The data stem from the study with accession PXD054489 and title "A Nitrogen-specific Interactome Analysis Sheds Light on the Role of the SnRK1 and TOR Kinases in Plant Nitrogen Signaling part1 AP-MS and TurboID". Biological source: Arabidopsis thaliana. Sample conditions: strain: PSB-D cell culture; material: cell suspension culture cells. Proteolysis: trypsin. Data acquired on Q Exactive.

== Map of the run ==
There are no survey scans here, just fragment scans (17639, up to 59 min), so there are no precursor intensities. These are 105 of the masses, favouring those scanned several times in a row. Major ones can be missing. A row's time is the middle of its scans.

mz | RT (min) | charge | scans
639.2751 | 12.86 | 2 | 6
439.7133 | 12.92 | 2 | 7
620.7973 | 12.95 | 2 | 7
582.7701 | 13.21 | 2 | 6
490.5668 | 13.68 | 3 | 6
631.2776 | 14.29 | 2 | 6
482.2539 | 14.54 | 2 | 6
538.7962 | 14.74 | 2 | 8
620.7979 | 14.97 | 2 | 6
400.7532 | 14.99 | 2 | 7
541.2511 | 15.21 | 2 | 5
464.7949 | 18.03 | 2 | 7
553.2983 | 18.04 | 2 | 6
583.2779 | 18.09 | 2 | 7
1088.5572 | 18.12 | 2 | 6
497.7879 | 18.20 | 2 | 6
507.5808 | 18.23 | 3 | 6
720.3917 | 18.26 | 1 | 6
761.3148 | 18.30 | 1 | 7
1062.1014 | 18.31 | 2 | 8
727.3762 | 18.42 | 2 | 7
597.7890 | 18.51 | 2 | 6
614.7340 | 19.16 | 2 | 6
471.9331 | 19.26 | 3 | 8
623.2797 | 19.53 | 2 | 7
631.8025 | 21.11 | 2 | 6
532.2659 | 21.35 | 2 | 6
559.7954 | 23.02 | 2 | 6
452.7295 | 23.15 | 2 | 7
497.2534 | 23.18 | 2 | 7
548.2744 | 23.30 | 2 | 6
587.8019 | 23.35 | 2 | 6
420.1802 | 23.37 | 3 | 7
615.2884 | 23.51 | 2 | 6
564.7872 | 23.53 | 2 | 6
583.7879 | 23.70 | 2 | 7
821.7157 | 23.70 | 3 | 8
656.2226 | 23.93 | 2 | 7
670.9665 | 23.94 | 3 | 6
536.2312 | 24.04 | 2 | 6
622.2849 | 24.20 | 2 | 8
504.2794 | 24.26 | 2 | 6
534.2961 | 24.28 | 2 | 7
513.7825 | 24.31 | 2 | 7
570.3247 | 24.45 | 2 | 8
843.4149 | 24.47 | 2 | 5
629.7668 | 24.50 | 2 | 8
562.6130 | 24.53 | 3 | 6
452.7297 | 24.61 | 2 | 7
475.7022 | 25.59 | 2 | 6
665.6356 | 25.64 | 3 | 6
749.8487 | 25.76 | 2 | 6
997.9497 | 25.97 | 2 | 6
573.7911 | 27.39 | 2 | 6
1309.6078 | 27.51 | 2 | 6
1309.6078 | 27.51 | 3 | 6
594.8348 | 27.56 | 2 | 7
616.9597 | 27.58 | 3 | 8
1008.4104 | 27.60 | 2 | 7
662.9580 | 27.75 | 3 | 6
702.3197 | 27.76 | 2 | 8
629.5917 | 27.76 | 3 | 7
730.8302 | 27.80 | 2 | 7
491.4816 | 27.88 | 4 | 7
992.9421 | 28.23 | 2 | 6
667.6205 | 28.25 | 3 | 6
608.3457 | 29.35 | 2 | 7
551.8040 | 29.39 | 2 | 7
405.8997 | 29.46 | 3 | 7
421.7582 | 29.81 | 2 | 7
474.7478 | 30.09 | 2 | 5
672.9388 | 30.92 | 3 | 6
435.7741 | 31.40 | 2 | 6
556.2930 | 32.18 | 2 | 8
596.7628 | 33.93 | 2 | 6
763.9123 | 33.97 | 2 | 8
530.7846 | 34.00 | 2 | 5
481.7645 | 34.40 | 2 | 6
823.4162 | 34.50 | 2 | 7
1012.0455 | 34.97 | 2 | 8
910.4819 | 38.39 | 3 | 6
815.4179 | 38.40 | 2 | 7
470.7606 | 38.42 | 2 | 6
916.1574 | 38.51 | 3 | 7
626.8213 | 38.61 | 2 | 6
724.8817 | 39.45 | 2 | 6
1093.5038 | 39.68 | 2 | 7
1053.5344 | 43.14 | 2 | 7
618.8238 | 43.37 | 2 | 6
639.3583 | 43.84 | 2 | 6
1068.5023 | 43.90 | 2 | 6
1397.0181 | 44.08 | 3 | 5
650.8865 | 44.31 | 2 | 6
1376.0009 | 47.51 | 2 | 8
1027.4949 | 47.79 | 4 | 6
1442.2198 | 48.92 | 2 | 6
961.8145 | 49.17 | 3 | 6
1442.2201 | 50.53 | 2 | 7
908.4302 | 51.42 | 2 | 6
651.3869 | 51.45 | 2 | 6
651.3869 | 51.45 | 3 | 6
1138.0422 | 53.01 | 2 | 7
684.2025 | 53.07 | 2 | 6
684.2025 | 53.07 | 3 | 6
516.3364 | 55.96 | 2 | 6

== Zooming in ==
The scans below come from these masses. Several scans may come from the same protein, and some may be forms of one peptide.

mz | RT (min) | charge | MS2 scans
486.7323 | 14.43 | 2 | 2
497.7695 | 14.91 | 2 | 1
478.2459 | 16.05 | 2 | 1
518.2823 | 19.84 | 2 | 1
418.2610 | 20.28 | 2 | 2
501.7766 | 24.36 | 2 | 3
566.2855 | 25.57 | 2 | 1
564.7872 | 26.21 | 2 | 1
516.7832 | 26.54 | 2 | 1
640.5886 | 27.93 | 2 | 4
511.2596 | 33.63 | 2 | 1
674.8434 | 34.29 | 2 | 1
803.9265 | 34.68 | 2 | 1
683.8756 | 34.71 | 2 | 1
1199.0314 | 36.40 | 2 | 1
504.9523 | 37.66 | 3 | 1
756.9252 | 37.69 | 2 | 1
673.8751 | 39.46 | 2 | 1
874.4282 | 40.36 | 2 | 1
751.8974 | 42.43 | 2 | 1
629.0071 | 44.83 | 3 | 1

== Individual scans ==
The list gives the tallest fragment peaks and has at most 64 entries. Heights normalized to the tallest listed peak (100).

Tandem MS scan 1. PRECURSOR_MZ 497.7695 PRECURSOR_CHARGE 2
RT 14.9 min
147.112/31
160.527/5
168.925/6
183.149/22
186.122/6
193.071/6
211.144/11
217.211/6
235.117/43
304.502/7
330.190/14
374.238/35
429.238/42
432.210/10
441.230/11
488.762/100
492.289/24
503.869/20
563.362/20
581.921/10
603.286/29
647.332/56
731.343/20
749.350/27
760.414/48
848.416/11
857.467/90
Identified fragments:
147.112,y1 +K
374.238,y4 +AGV
647.332,y7 +ASD
760.414,y8 +I
857.467,y9 +P
429.238,y9^2
235.117,b2 +HP
749.350,b8
848.416,b9 +V
330.190,b3-H2O
603.286,b6-H2O
731.343,b8-H2O
488.762,p-H2O^2
183.149,internal PI-CO
211.144,internal PI
Hits:
- HPIASDAGVK, 0.99

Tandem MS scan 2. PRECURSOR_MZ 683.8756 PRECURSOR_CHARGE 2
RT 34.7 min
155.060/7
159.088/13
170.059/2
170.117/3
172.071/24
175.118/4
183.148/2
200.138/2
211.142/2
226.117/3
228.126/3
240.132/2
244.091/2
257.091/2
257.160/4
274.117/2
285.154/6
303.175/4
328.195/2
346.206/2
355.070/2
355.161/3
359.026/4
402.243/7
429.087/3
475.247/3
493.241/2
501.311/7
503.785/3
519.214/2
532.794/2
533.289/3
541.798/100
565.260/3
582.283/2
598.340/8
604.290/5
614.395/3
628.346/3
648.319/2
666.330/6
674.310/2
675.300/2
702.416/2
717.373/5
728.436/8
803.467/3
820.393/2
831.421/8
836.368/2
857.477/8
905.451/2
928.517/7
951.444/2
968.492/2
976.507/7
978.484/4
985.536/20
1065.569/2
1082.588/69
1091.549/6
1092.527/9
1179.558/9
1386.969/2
Identified fragments:
175.118,y1 +R
303.175,y2 +Q
402.243,y3 +V
501.311,y4 +V
614.395,y5 +L
728.436,y6 +N
857.477,y7 +E
928.517,y8 +A
985.536,y9 +G
1082.588,y10 +P
541.798,y10^2
598.340,y11^2 +L
172.071,b2 +GN
285.154,b3 +L
1065.569,y10-NH3
532.794,y10-H2O^2
533.289,y10-NH3^2
493.241,b6-NH3
257.160,a3
183.148,internal LP-CO
211.142,internal LP
226.117,internal PGA
244.091,internal EN
355.161,internal PGAE
582.283,internal PGAENL
Hits:
- GNLPGAENLVVQR, 0.99

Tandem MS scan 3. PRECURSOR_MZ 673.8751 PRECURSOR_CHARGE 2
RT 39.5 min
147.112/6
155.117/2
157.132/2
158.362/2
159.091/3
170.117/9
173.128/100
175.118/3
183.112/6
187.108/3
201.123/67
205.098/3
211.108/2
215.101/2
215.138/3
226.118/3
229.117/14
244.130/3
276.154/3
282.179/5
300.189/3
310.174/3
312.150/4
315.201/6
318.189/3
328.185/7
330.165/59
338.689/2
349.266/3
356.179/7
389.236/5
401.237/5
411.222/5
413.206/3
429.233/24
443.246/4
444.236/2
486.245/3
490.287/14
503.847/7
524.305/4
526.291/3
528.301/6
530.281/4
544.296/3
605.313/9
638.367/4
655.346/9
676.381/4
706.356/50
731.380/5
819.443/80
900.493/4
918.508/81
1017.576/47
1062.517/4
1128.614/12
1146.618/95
Identified fragments:
147.112,y1 +K
276.154,y2 +E
389.236,y3 +L
490.287,y4 +T
605.313,y5 +D
706.356,y6 +T
819.443,y7 +L
918.508,y8 +V
1017.576,y9 +V
1146.618,y10 +E
201.123,b2 +TV
330.165,b3 +E
429.233,b4 +V
528.301,b5 +V
900.493,y8-H2O
1128.614,y10-H2O
183.112,b2-H2O
312.150,b3-H2O
411.222,b4-H2O
173.128,a2
401.237,a4
211.108,internal VE-H2O
215.138,internal LT
229.117,internal VE
310.174,internal VEV-H2O
328.185,internal VEV
Hits:
- TVEVVLTDTLEK, 0.99

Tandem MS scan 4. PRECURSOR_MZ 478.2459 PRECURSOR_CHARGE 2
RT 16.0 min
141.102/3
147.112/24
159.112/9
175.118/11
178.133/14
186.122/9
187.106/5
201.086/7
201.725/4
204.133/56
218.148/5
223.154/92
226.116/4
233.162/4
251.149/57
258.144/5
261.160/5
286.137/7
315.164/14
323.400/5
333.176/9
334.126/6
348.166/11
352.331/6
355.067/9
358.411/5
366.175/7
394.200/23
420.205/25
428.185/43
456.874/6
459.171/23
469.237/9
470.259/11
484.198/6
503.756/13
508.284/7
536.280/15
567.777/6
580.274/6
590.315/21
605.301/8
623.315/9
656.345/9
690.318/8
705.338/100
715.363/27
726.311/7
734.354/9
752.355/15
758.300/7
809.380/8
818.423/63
Identified fragments:
147.112,y1 +K
204.133,y2 +G
333.176,y3 +E
420.205,y4 +S
590.315,y6 +GL
705.338,y7 +D
818.423,y8 +I
251.149,b2 +HI
366.175,b3 +D
536.280,b5 +GL
623.315,b6 +S
752.355,b7 +E
809.380,b8 +G
186.122,y2-H2O
187.106,y2-NH3
315.164,y3-H2O
258.144,y5-H2O^2
348.166,b3-H2O
605.301,b6-H2O
734.354,b7-H2O
223.154,a2
508.284,a5
469.237,p-H2O^2
286.137,internal IDG
Hits:
- HIDGLSEGK, 0.99

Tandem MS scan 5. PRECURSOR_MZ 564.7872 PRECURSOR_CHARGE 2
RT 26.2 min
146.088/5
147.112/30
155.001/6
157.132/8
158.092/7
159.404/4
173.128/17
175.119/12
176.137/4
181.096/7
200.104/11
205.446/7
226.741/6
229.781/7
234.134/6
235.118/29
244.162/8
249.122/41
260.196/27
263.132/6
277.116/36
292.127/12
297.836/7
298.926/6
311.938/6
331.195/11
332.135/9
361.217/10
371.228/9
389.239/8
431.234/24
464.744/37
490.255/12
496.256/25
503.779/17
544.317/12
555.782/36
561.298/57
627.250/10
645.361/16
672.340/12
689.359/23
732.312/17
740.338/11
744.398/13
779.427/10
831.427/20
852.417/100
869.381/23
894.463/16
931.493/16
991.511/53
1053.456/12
Identified fragments:
147.112,y1 +K
260.196,y2 +I
389.239,y3 +E
779.427,y6 +NYI
894.463,y7 +D
991.511,y8 +P
496.256,y8^2
235.118,b2 +HP
627.250,b5 +DNY
740.338,b6 +I
869.381,b7 +E
371.228,y3-H2O
332.135,b3-H2O
555.782,p-H2O^2
Hits:
- HPDNYIEIK, 0.99
Probable second peptide in the scan: FEYQAEVSR [z=2] - y1 175.119, b2 277.116, y3 361.217, y5 561.298, y6 689.359, y7 852.417

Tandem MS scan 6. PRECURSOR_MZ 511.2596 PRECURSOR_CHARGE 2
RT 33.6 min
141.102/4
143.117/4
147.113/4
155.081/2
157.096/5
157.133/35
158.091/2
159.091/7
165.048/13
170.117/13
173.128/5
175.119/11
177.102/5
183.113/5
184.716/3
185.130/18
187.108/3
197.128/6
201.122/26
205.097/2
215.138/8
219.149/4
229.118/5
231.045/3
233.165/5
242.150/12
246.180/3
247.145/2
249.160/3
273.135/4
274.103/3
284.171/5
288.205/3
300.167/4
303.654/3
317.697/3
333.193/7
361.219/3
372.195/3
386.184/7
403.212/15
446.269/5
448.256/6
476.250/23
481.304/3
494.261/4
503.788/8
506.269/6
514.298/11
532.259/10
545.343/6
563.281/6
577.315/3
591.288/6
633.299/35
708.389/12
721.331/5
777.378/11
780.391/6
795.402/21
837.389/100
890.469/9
Identified fragments:
175.119,y1 +R
403.212,y3 +PM
532.259,y4 +E
633.299,y5 +T
837.389,y7 +GF
185.130,b2 +AL
242.150,b3 +G
158.091,y1-NH3
386.184,y3-NH3
157.133,a2
177.102,internal GF-CO
205.097,internal GF
Hits:
- ALGFTEPMR, 0.99

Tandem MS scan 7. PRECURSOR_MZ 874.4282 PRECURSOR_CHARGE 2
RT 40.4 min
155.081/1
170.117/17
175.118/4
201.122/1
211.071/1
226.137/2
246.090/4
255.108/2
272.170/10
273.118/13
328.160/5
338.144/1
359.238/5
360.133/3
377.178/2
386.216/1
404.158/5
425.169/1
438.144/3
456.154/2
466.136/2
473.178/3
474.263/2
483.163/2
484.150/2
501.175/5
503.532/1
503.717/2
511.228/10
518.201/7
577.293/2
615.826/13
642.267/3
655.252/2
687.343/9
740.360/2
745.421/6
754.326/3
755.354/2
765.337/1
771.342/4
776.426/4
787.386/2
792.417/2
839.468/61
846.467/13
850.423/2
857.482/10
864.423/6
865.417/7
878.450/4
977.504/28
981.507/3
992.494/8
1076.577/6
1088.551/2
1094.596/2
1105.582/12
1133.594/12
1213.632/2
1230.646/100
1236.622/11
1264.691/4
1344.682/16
Identified fragments:
175.118,y1 +R
359.238,y3 +AI
474.263,y4 +D
745.421,y7 +GTL
846.467,y8 +T
977.504,y9 +M
1076.577,y10 +V
1133.594,y11 +G
1230.646,y12 +P
615.826,y12^2
1344.682,y13 +N
273.118,b3 +ASN
404.158,b4 +M
518.201,b5 +N
771.342,b8 +PGV
255.108,b3-H2O
501.175,b5-NH3
655.252,b7-NH3
865.417,p-H2O^2
155.081,internal PG
246.090,internal NM
360.133,internal NMN
Hits:
- ASNMNPGVMTGTLDAIR, 0.99

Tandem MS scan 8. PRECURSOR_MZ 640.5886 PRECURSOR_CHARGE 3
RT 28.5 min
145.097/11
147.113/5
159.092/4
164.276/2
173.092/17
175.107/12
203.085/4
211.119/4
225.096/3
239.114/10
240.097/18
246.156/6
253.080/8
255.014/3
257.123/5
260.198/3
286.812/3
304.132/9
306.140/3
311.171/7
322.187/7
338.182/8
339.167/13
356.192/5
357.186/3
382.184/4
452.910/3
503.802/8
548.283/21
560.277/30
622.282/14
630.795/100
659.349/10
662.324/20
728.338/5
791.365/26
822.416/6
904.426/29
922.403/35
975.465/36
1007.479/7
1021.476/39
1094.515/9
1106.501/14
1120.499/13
Identified fragments: nothing assigned
Hits: no peptide assigned

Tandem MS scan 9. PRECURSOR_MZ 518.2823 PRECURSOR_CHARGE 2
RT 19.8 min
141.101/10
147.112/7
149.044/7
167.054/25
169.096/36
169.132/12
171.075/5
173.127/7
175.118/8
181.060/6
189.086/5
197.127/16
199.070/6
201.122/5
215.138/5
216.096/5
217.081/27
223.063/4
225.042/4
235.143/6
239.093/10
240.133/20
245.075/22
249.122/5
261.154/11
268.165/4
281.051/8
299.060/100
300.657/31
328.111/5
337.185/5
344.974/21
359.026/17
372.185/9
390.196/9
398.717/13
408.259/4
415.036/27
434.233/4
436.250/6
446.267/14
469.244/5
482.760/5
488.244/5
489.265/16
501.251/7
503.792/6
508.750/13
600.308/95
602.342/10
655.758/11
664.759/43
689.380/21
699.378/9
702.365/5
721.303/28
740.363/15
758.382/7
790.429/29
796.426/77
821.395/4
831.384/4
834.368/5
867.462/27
Identified fragments:
175.118,y1 +R
600.308,y6
300.657,y6^2
699.378,y7 +V
796.426,y8 +P
398.717,y8^2
867.462,y9 +A
434.233,y9^2
482.760,y10^2 +P
169.096,b2 +AP
240.133,b3 +A
337.185,b4 +P
436.250,b5 +V
141.101,a2
408.259,a5
268.165,internal APV
Hits:
- APAPVPSSPGR, 0.99

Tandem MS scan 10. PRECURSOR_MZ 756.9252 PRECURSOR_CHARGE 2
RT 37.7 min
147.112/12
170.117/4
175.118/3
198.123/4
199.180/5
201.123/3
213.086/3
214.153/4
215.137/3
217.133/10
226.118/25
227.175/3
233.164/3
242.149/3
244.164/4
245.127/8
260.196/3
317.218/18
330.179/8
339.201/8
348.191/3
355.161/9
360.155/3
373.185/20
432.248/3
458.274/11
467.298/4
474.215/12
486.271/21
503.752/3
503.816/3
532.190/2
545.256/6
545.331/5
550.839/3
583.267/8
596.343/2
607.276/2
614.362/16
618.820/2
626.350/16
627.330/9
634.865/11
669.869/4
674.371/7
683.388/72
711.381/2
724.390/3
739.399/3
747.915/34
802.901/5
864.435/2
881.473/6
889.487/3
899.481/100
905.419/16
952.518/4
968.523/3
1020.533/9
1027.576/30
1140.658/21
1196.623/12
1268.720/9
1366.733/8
Identified fragments:
147.112,y1 +K
260.196,y2 +I
317.218,y3 +G
432.248,y4 +D
545.331,y5 +I
674.371,y6 +E
899.481,y8 +PQ
1027.576,y9 +K
1140.658,y10 +L
1268.720,y11 +Q
634.865,y11^2
683.388,y12^2 +P
245.127,b2 +FP
373.185,b3 +Q
486.271,b4 +L
614.362,b5 +K
968.523,b8 +PQE
1196.623,b10 +ID
627.330,b11^2 +G
1366.733,b12 +I
881.473,y8-H2O
626.350,y11-NH3^2
618.820,b11-NH3^2
217.133,a2
458.274,a4
747.915,p-H2O^2
198.123,internal PQ-CO
214.153,internal QL-CO
226.118,internal PQ
242.149,internal QL
339.201,internal PQL
355.161,internal PQE
467.298,internal PQLK
583.267,internal PQEID
Hits:
- FPQLKPQEIDGIK, 0.99

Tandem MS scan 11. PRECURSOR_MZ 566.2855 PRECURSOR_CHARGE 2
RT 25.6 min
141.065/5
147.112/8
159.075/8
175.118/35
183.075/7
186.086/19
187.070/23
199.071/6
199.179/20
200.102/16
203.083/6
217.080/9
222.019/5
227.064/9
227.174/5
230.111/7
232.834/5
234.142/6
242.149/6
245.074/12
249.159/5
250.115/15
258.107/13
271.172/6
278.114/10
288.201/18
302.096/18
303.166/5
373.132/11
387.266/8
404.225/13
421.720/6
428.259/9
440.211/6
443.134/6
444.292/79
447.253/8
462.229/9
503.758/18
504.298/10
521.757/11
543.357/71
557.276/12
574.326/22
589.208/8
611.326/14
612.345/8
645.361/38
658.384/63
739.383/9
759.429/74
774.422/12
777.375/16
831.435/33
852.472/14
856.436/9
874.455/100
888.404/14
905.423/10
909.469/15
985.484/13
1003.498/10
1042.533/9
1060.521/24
Identified fragments:
175.118,y1 +R
288.201,y2 +I
387.266,y3 +V
444.292,y4 +G
543.357,y5 +V
658.384,y6 +D
759.429,y7 +T
874.455,y8 +D
1003.498,y9 +E
1060.521,y10 +G
258.107,b3 +AGE
373.132,b4 +D
589.208,b6 +TD
271.172,y2-NH3
856.436,y8-H2O
985.484,y9-H2O
521.757,y10-H2O^2
230.111,a3
557.276,p-H2O^2
159.075,internal GE-CO
187.070,internal GE
199.071,internal DT-H2O
217.080,internal DT
227.064,internal ED-H2O
245.074,internal ED
302.096,internal GED
Hits:
- AGEDTDVGVIR, 0.99

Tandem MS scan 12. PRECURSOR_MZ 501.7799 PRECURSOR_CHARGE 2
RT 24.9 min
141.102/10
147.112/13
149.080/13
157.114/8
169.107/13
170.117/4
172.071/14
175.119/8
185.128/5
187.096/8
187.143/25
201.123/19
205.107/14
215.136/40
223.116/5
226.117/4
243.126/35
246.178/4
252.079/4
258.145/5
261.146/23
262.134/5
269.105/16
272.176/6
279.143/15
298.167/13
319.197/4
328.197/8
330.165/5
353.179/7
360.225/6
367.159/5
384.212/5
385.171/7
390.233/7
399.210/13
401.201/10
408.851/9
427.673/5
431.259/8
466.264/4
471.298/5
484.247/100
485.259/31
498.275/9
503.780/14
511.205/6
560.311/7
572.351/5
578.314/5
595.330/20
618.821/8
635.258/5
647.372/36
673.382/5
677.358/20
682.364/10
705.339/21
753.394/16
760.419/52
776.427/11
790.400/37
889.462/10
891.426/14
Identified fragments:
147.112,y1 +K
360.225,y3 +VN
431.259,y4 +A
560.311,y5 +E
673.382,y6 +I
760.419,y7 +S
889.462,y8 +E
330.165,b3 +LES
328.197,y6-H2O^2
215.136,a2
Hits:
- LESIEAVNK, 0.90

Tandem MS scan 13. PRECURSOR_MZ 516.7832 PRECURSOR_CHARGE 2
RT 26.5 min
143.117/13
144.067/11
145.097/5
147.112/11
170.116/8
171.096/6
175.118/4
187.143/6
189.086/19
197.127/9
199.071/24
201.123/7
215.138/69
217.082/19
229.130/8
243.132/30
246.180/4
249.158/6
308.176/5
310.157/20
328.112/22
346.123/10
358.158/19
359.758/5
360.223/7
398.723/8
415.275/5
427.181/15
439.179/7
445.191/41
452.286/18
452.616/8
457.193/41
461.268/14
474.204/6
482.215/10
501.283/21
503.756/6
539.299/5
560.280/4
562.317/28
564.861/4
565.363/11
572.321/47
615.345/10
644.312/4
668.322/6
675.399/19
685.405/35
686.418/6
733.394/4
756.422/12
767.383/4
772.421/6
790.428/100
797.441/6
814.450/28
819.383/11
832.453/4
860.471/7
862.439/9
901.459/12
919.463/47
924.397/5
Identified fragments:
147.112,y1 +K
246.180,y2 +V
360.223,y3 +N
461.268,y4 +T
562.317,y5 +T
675.399,y6 +L
790.428,y7 +D
919.463,y8 +E
243.132,b2 +LE
358.158,b3 +D
772.421,y7-H2O
901.459,y8-H2O
215.138,a2
Hits:
- LEDLTTNVK, 0.99

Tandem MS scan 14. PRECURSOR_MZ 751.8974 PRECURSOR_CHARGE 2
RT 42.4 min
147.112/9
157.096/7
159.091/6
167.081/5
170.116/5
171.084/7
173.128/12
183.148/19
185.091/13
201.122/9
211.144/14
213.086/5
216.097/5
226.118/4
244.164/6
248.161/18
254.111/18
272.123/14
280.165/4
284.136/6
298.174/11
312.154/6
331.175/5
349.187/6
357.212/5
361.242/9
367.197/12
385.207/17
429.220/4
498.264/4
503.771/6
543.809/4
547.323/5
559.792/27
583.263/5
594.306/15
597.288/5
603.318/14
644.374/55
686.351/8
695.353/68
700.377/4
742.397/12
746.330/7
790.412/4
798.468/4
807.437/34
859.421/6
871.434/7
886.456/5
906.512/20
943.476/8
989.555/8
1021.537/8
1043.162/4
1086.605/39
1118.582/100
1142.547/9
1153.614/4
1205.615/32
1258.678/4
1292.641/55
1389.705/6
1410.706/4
Identified fragments:
147.112,y1 +K
248.161,y2 +T
361.242,y3 +L
547.323,y4 +W
644.374,y5 +P
807.437,y6 +Y
906.512,y7 +V
1021.537,y8 +D
1118.582,y9 +P
559.792,y9^2
1205.615,y10 +S
603.318,y10^2
1292.641,y11 +S
1389.705,y12 +P
695.353,y12^2
211.144,b2 +LP
298.174,b3 +S
385.207,b4 +S
597.288,b6 +PD
859.421,b8 +VY
1142.547,b10 +PW
790.412,y6-NH3
594.306,y10-H2O^2
686.351,y12-H2O^2
280.165,b3-H2O
367.197,b4-H2O
183.148,a2
357.212,a4
157.096,internal PS-CO
167.081,internal PS-H2O
185.091,internal PS
213.086,internal PD
254.111,internal PSS-H2O
272.123,internal PSS
284.136,internal PW
312.154,internal PDV
159.091,W immonium
Hits:
- LPSSPDVYPWLTK, 0.99

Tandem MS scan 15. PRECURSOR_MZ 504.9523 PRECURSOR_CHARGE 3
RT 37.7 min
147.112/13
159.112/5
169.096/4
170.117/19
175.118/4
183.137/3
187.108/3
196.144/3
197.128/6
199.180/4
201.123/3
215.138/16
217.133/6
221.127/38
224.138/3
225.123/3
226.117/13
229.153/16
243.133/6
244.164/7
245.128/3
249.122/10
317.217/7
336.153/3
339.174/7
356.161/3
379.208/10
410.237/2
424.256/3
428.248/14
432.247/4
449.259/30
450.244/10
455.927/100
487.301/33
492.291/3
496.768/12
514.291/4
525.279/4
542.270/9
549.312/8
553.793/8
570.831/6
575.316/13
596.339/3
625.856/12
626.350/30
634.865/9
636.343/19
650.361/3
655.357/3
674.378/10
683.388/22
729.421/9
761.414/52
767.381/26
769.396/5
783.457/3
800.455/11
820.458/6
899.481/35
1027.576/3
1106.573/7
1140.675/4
Same neutral mass as scan 10, in a different charge state and at about the same time. Recurring here: that scan's y1, y3, y4, y6, y8, y9, y11^2 and y12^2.
Identified fragments:
147.112,y1 +K
317.217,y3 +GI
159.112,y3^2
432.247,y4 +D
674.378,y6 +EI
899.481,y8 +PQ
450.244,y8^2
1027.576,y9 +K
514.291,y9^2
570.831,y10^2 +L
634.865,y11^2 +Q
683.388,y12^2 +P
455.927,y12^3
245.128,b2 +FP
625.856,y11-H2O^2
626.350,y11-NH3^2
356.161,b3-NH3
217.133,a2
Hits:
- FPQLKPQEIDGIK, 0.99

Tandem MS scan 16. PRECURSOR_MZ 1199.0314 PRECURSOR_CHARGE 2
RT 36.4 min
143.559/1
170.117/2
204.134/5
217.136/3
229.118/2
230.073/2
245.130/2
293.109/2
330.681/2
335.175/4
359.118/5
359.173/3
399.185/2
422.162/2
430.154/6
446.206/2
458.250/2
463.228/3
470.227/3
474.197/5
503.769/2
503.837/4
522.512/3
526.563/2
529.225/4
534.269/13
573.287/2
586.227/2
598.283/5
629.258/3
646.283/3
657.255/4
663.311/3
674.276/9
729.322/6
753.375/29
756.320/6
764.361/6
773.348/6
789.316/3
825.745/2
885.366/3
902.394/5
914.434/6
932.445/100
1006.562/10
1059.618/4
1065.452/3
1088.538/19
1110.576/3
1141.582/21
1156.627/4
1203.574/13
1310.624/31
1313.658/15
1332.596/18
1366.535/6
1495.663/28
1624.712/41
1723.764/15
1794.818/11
Identified fragments:
204.134,y2 +GK
335.175,y3 +M
463.228,y4 +Q
534.269,y5 +A
663.311,y6 +E
764.361,y7 +T
932.445,y9 +PA
1088.538,y11 +GV
1203.574,y12 +D
1332.596,y13 +E
1495.663,y14 +Y
1624.712,y15 +E
1723.764,y16 +V
1794.818,y17 +A
245.130,b2 +ML
359.173,b3 +N
474.197,b4 +D
674.276,b6 +EA
773.348,b7 +V
902.394,b8 +E
1065.452,b9 +Y
1366.535,b12 +EDG
446.206,y4-NH3
646.283,y6-NH3
914.434,y9-H2O
586.227,b5-NH3
657.255,b6-NH3
756.320,b7-NH3
885.366,b8-NH3
217.136,a2
229.118,internal VE
359.118,internal NDE
399.185,internal PATE
430.154,internal NDEA
470.227,internal PATEA
598.283,internal PATEAQ
Hits:
- MLNDEAVEYEDGVPATEAQMGK, 0.99

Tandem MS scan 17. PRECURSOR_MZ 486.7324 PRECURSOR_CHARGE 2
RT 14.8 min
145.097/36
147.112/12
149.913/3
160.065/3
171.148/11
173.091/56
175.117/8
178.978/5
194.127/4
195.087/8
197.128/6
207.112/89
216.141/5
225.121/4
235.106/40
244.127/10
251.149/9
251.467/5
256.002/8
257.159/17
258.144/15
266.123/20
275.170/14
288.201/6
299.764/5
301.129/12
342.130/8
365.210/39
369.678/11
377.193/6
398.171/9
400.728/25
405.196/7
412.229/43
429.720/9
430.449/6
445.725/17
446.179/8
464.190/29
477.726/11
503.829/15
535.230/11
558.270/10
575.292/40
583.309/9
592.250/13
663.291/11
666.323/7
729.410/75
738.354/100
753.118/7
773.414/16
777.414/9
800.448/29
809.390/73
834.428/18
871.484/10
Identified fragments:
147.112,y1 +K
275.170,y2 +Q
412.229,y3 +H
575.292,y4 +Y
738.354,y5 +Y
369.678,y5^2
809.390,y6 +A
405.196,y6^2
235.106,b2 +YA
398.171,b3 +Y
257.159,y2-H2O
258.144,y2-NH3
558.270,y4-NH3
207.112,a2
477.726,p-H2O^2
266.123,internal HQ
301.129,internal YH
464.190,internal YYH
535.230,internal AYYH
592.250,internal YYHQ
Hits:
- YAYYHQK, 0.99

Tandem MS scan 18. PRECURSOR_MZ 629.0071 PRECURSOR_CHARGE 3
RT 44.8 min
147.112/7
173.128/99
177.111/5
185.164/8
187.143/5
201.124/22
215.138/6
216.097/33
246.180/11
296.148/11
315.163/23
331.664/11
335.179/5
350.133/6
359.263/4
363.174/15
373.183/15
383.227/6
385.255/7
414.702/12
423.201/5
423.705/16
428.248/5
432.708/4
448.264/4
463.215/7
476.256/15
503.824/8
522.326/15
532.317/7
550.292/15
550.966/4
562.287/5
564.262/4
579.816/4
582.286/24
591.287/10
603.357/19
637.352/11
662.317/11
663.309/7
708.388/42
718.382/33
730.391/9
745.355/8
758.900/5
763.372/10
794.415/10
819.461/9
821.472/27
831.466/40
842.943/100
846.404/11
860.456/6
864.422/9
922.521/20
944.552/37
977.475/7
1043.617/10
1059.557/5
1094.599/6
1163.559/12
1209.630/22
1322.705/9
Identified fragments:
147.112,y1 +K
246.180,y2 +V
359.263,y3 +L
522.326,y4 +Y
637.352,y5 +D
708.388,y6 +A
821.472,y7 +L
922.521,y8 +T
1094.599,y10 +AT
1209.630,y11 +D
1322.705,y12 +L
730.391,y13^2 +H
758.900,y14^2 +G
794.415,y15^2 +A
842.943,y16^2 +P
201.124,b2 +SL
173.128,a2
187.143,internal TL-CO
215.138,internal TL
350.133,internal ADY
363.174,internal PAGH
463.215,internal LADY
476.256,internal PAGHL
591.287,internal PAGHLD
Hits:
- SLPAGHLDATTLADYLVK, 0.99

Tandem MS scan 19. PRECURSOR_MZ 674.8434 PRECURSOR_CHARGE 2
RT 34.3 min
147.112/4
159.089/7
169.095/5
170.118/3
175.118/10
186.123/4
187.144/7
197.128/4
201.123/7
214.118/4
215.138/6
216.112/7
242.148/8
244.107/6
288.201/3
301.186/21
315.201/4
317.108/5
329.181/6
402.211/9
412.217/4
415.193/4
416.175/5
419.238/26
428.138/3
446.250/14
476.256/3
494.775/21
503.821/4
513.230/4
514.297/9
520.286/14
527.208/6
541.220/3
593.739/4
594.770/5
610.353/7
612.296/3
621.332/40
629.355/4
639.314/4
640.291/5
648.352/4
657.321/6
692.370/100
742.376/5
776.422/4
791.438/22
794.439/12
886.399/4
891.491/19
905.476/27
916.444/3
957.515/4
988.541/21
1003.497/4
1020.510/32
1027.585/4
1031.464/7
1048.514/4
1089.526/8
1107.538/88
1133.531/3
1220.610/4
Identified fragments:
175.118,y1 +R
419.238,y3 +PF
520.286,y4 +T
621.332,y5 +T
692.370,y6 +A
791.438,y7 +V
905.476,y8 +N
1020.510,y9 +D
1107.538,y10 +S
242.148,b3 +GAI
329.181,b4 +S
657.321,b7 +DNV
402.211,y3-NH3
1089.526,y10-H2O
541.220,b6-NH3
640.291,b7-NH3
301.186,a4
186.123,internal NV-CO
201.123,internal IS
214.118,internal NV
317.108,internal SDN
416.175,internal SDNV
Hits:
- GAISDNVATTPFR, 0.99

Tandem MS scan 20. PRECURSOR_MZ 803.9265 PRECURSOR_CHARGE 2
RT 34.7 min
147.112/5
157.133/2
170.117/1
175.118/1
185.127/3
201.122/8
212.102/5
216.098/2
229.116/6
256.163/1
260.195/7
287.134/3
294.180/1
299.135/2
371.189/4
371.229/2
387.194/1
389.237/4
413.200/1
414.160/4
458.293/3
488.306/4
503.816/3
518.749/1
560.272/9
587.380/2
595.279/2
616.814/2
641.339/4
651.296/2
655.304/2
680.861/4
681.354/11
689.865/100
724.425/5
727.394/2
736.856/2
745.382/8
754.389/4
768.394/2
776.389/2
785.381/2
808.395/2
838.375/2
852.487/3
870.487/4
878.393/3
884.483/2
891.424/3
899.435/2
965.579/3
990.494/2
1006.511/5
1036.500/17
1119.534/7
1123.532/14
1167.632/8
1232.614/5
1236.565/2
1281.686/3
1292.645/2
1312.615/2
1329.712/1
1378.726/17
Identified fragments:
147.112,y1 +K
260.195,y2 +I
389.237,y3 +E
488.306,y4 +V
587.380,y5 +V
724.425,y6 +H
852.487,y7 +Q
965.579,y8 +L
1167.632,y10 +SD
1281.686,y11 +N
641.339,y11^2
1378.726,y12 +P
689.865,y12^2
754.389,y13^2 +E
229.116,b2 +VE
1119.534,b10
560.272,b10^2
371.229,y3-H2O
680.861,y12-H2O^2
681.354,y12-NH3^2
745.382,y13-H2O^2
201.122,a2
212.102,internal PN
299.135,internal PNS
414.160,internal PNSD
655.304,internal PNSDLQ
Hits:
- VEPNSDLQHVVEIK, 0.99

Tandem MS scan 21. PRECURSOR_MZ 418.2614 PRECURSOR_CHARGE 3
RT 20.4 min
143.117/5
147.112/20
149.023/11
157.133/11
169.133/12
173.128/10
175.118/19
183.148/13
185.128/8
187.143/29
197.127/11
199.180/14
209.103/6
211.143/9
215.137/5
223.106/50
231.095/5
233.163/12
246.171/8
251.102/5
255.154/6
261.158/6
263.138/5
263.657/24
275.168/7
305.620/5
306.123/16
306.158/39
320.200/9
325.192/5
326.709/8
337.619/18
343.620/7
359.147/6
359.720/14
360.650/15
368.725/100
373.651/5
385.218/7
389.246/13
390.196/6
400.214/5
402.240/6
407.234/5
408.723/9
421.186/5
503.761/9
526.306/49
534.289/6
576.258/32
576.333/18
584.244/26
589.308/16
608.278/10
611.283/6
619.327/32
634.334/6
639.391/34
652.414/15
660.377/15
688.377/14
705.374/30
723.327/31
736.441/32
Identified fragments: nothing assigned
Hits: unassigned

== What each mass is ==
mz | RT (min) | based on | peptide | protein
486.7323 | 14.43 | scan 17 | YAYYHQK | SRP-54C (or a close relative)
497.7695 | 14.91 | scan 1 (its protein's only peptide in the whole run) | HPIASDAGVK | IMPDH (rests on one peptide)
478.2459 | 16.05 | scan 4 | HIDGLSEGK | GH3.15
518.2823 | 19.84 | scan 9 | APAPVPSSPGR | At4g08350
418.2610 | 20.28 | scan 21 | unlabelled | -
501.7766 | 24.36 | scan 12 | LESIEAVNK | MOR1
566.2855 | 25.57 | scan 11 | AGEDTDVGVIR | At4g08350
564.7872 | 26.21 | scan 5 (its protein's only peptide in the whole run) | HPDNYIEIK | AAE7 (rests on one peptide)
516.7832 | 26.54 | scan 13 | LEDLTTNVK | GH3.15
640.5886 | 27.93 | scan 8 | unlabelled | -
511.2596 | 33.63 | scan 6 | ALGFTEPMR | At5g10920
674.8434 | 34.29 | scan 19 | GAISDNVATTPFR | At4g08350
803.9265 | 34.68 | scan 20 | VEPNSDLQHVVEIK | MAP1A
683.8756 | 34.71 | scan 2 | GNLPGAENLVVQR | CHC1 (or a close relative)
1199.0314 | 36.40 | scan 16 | MLNDEAVEYEDGVPATEAQMGK | CYC1-1
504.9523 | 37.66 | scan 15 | FPQLKPQEIDGIK | PRF1
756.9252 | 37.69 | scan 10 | FPQLKPQEIDGIK | PRF1
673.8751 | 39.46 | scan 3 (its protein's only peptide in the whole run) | TVEVVLTDTLEK | AIG2A (rests on one peptide)
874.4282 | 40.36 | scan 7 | ASNMNPGVMTGTLDAIR | MOR1
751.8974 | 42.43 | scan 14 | LPSSPDVYPWLTK | MAP1A
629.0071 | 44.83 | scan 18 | SLPAGHLDATTLADYLVK | At5g10920

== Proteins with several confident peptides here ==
- Scans 4 and 13: 2 peptides of Indole-3-acetic acid-amido synthetase GH3.15 (GH3.15, Q8GZ29). These scans cover residues 17-25 and 132-140 of its 595 residues.
- Scans 6 and 18: 2 peptides of Argininosuccinate lyase, chloroplastic (At5g10920, Q9LEU8). These scans cover residues 271-279 and 415-432 of its 517 residues.
- Scans 7 and 12: 2 peptides of Protein MOR1 (MOR1, Q94FN2). These scans cover residues 871-879 and 1888-1904 of its 1978 residues.
- Scans 9, 11 and 19: 3 peptides of Putative transcription elongation factor SPT5 homolog 1 (At4g08350, Q9STN3). These scans cover residues 677-687, 755-767 and 947-957 of its 1041 residues.
- Scans 14 and 20: 2 peptides of Methionine aminopeptidase 1A (MAP1A, Q9SLN5). These scans cover residues 129-142 and 386-398 of its 398 residues.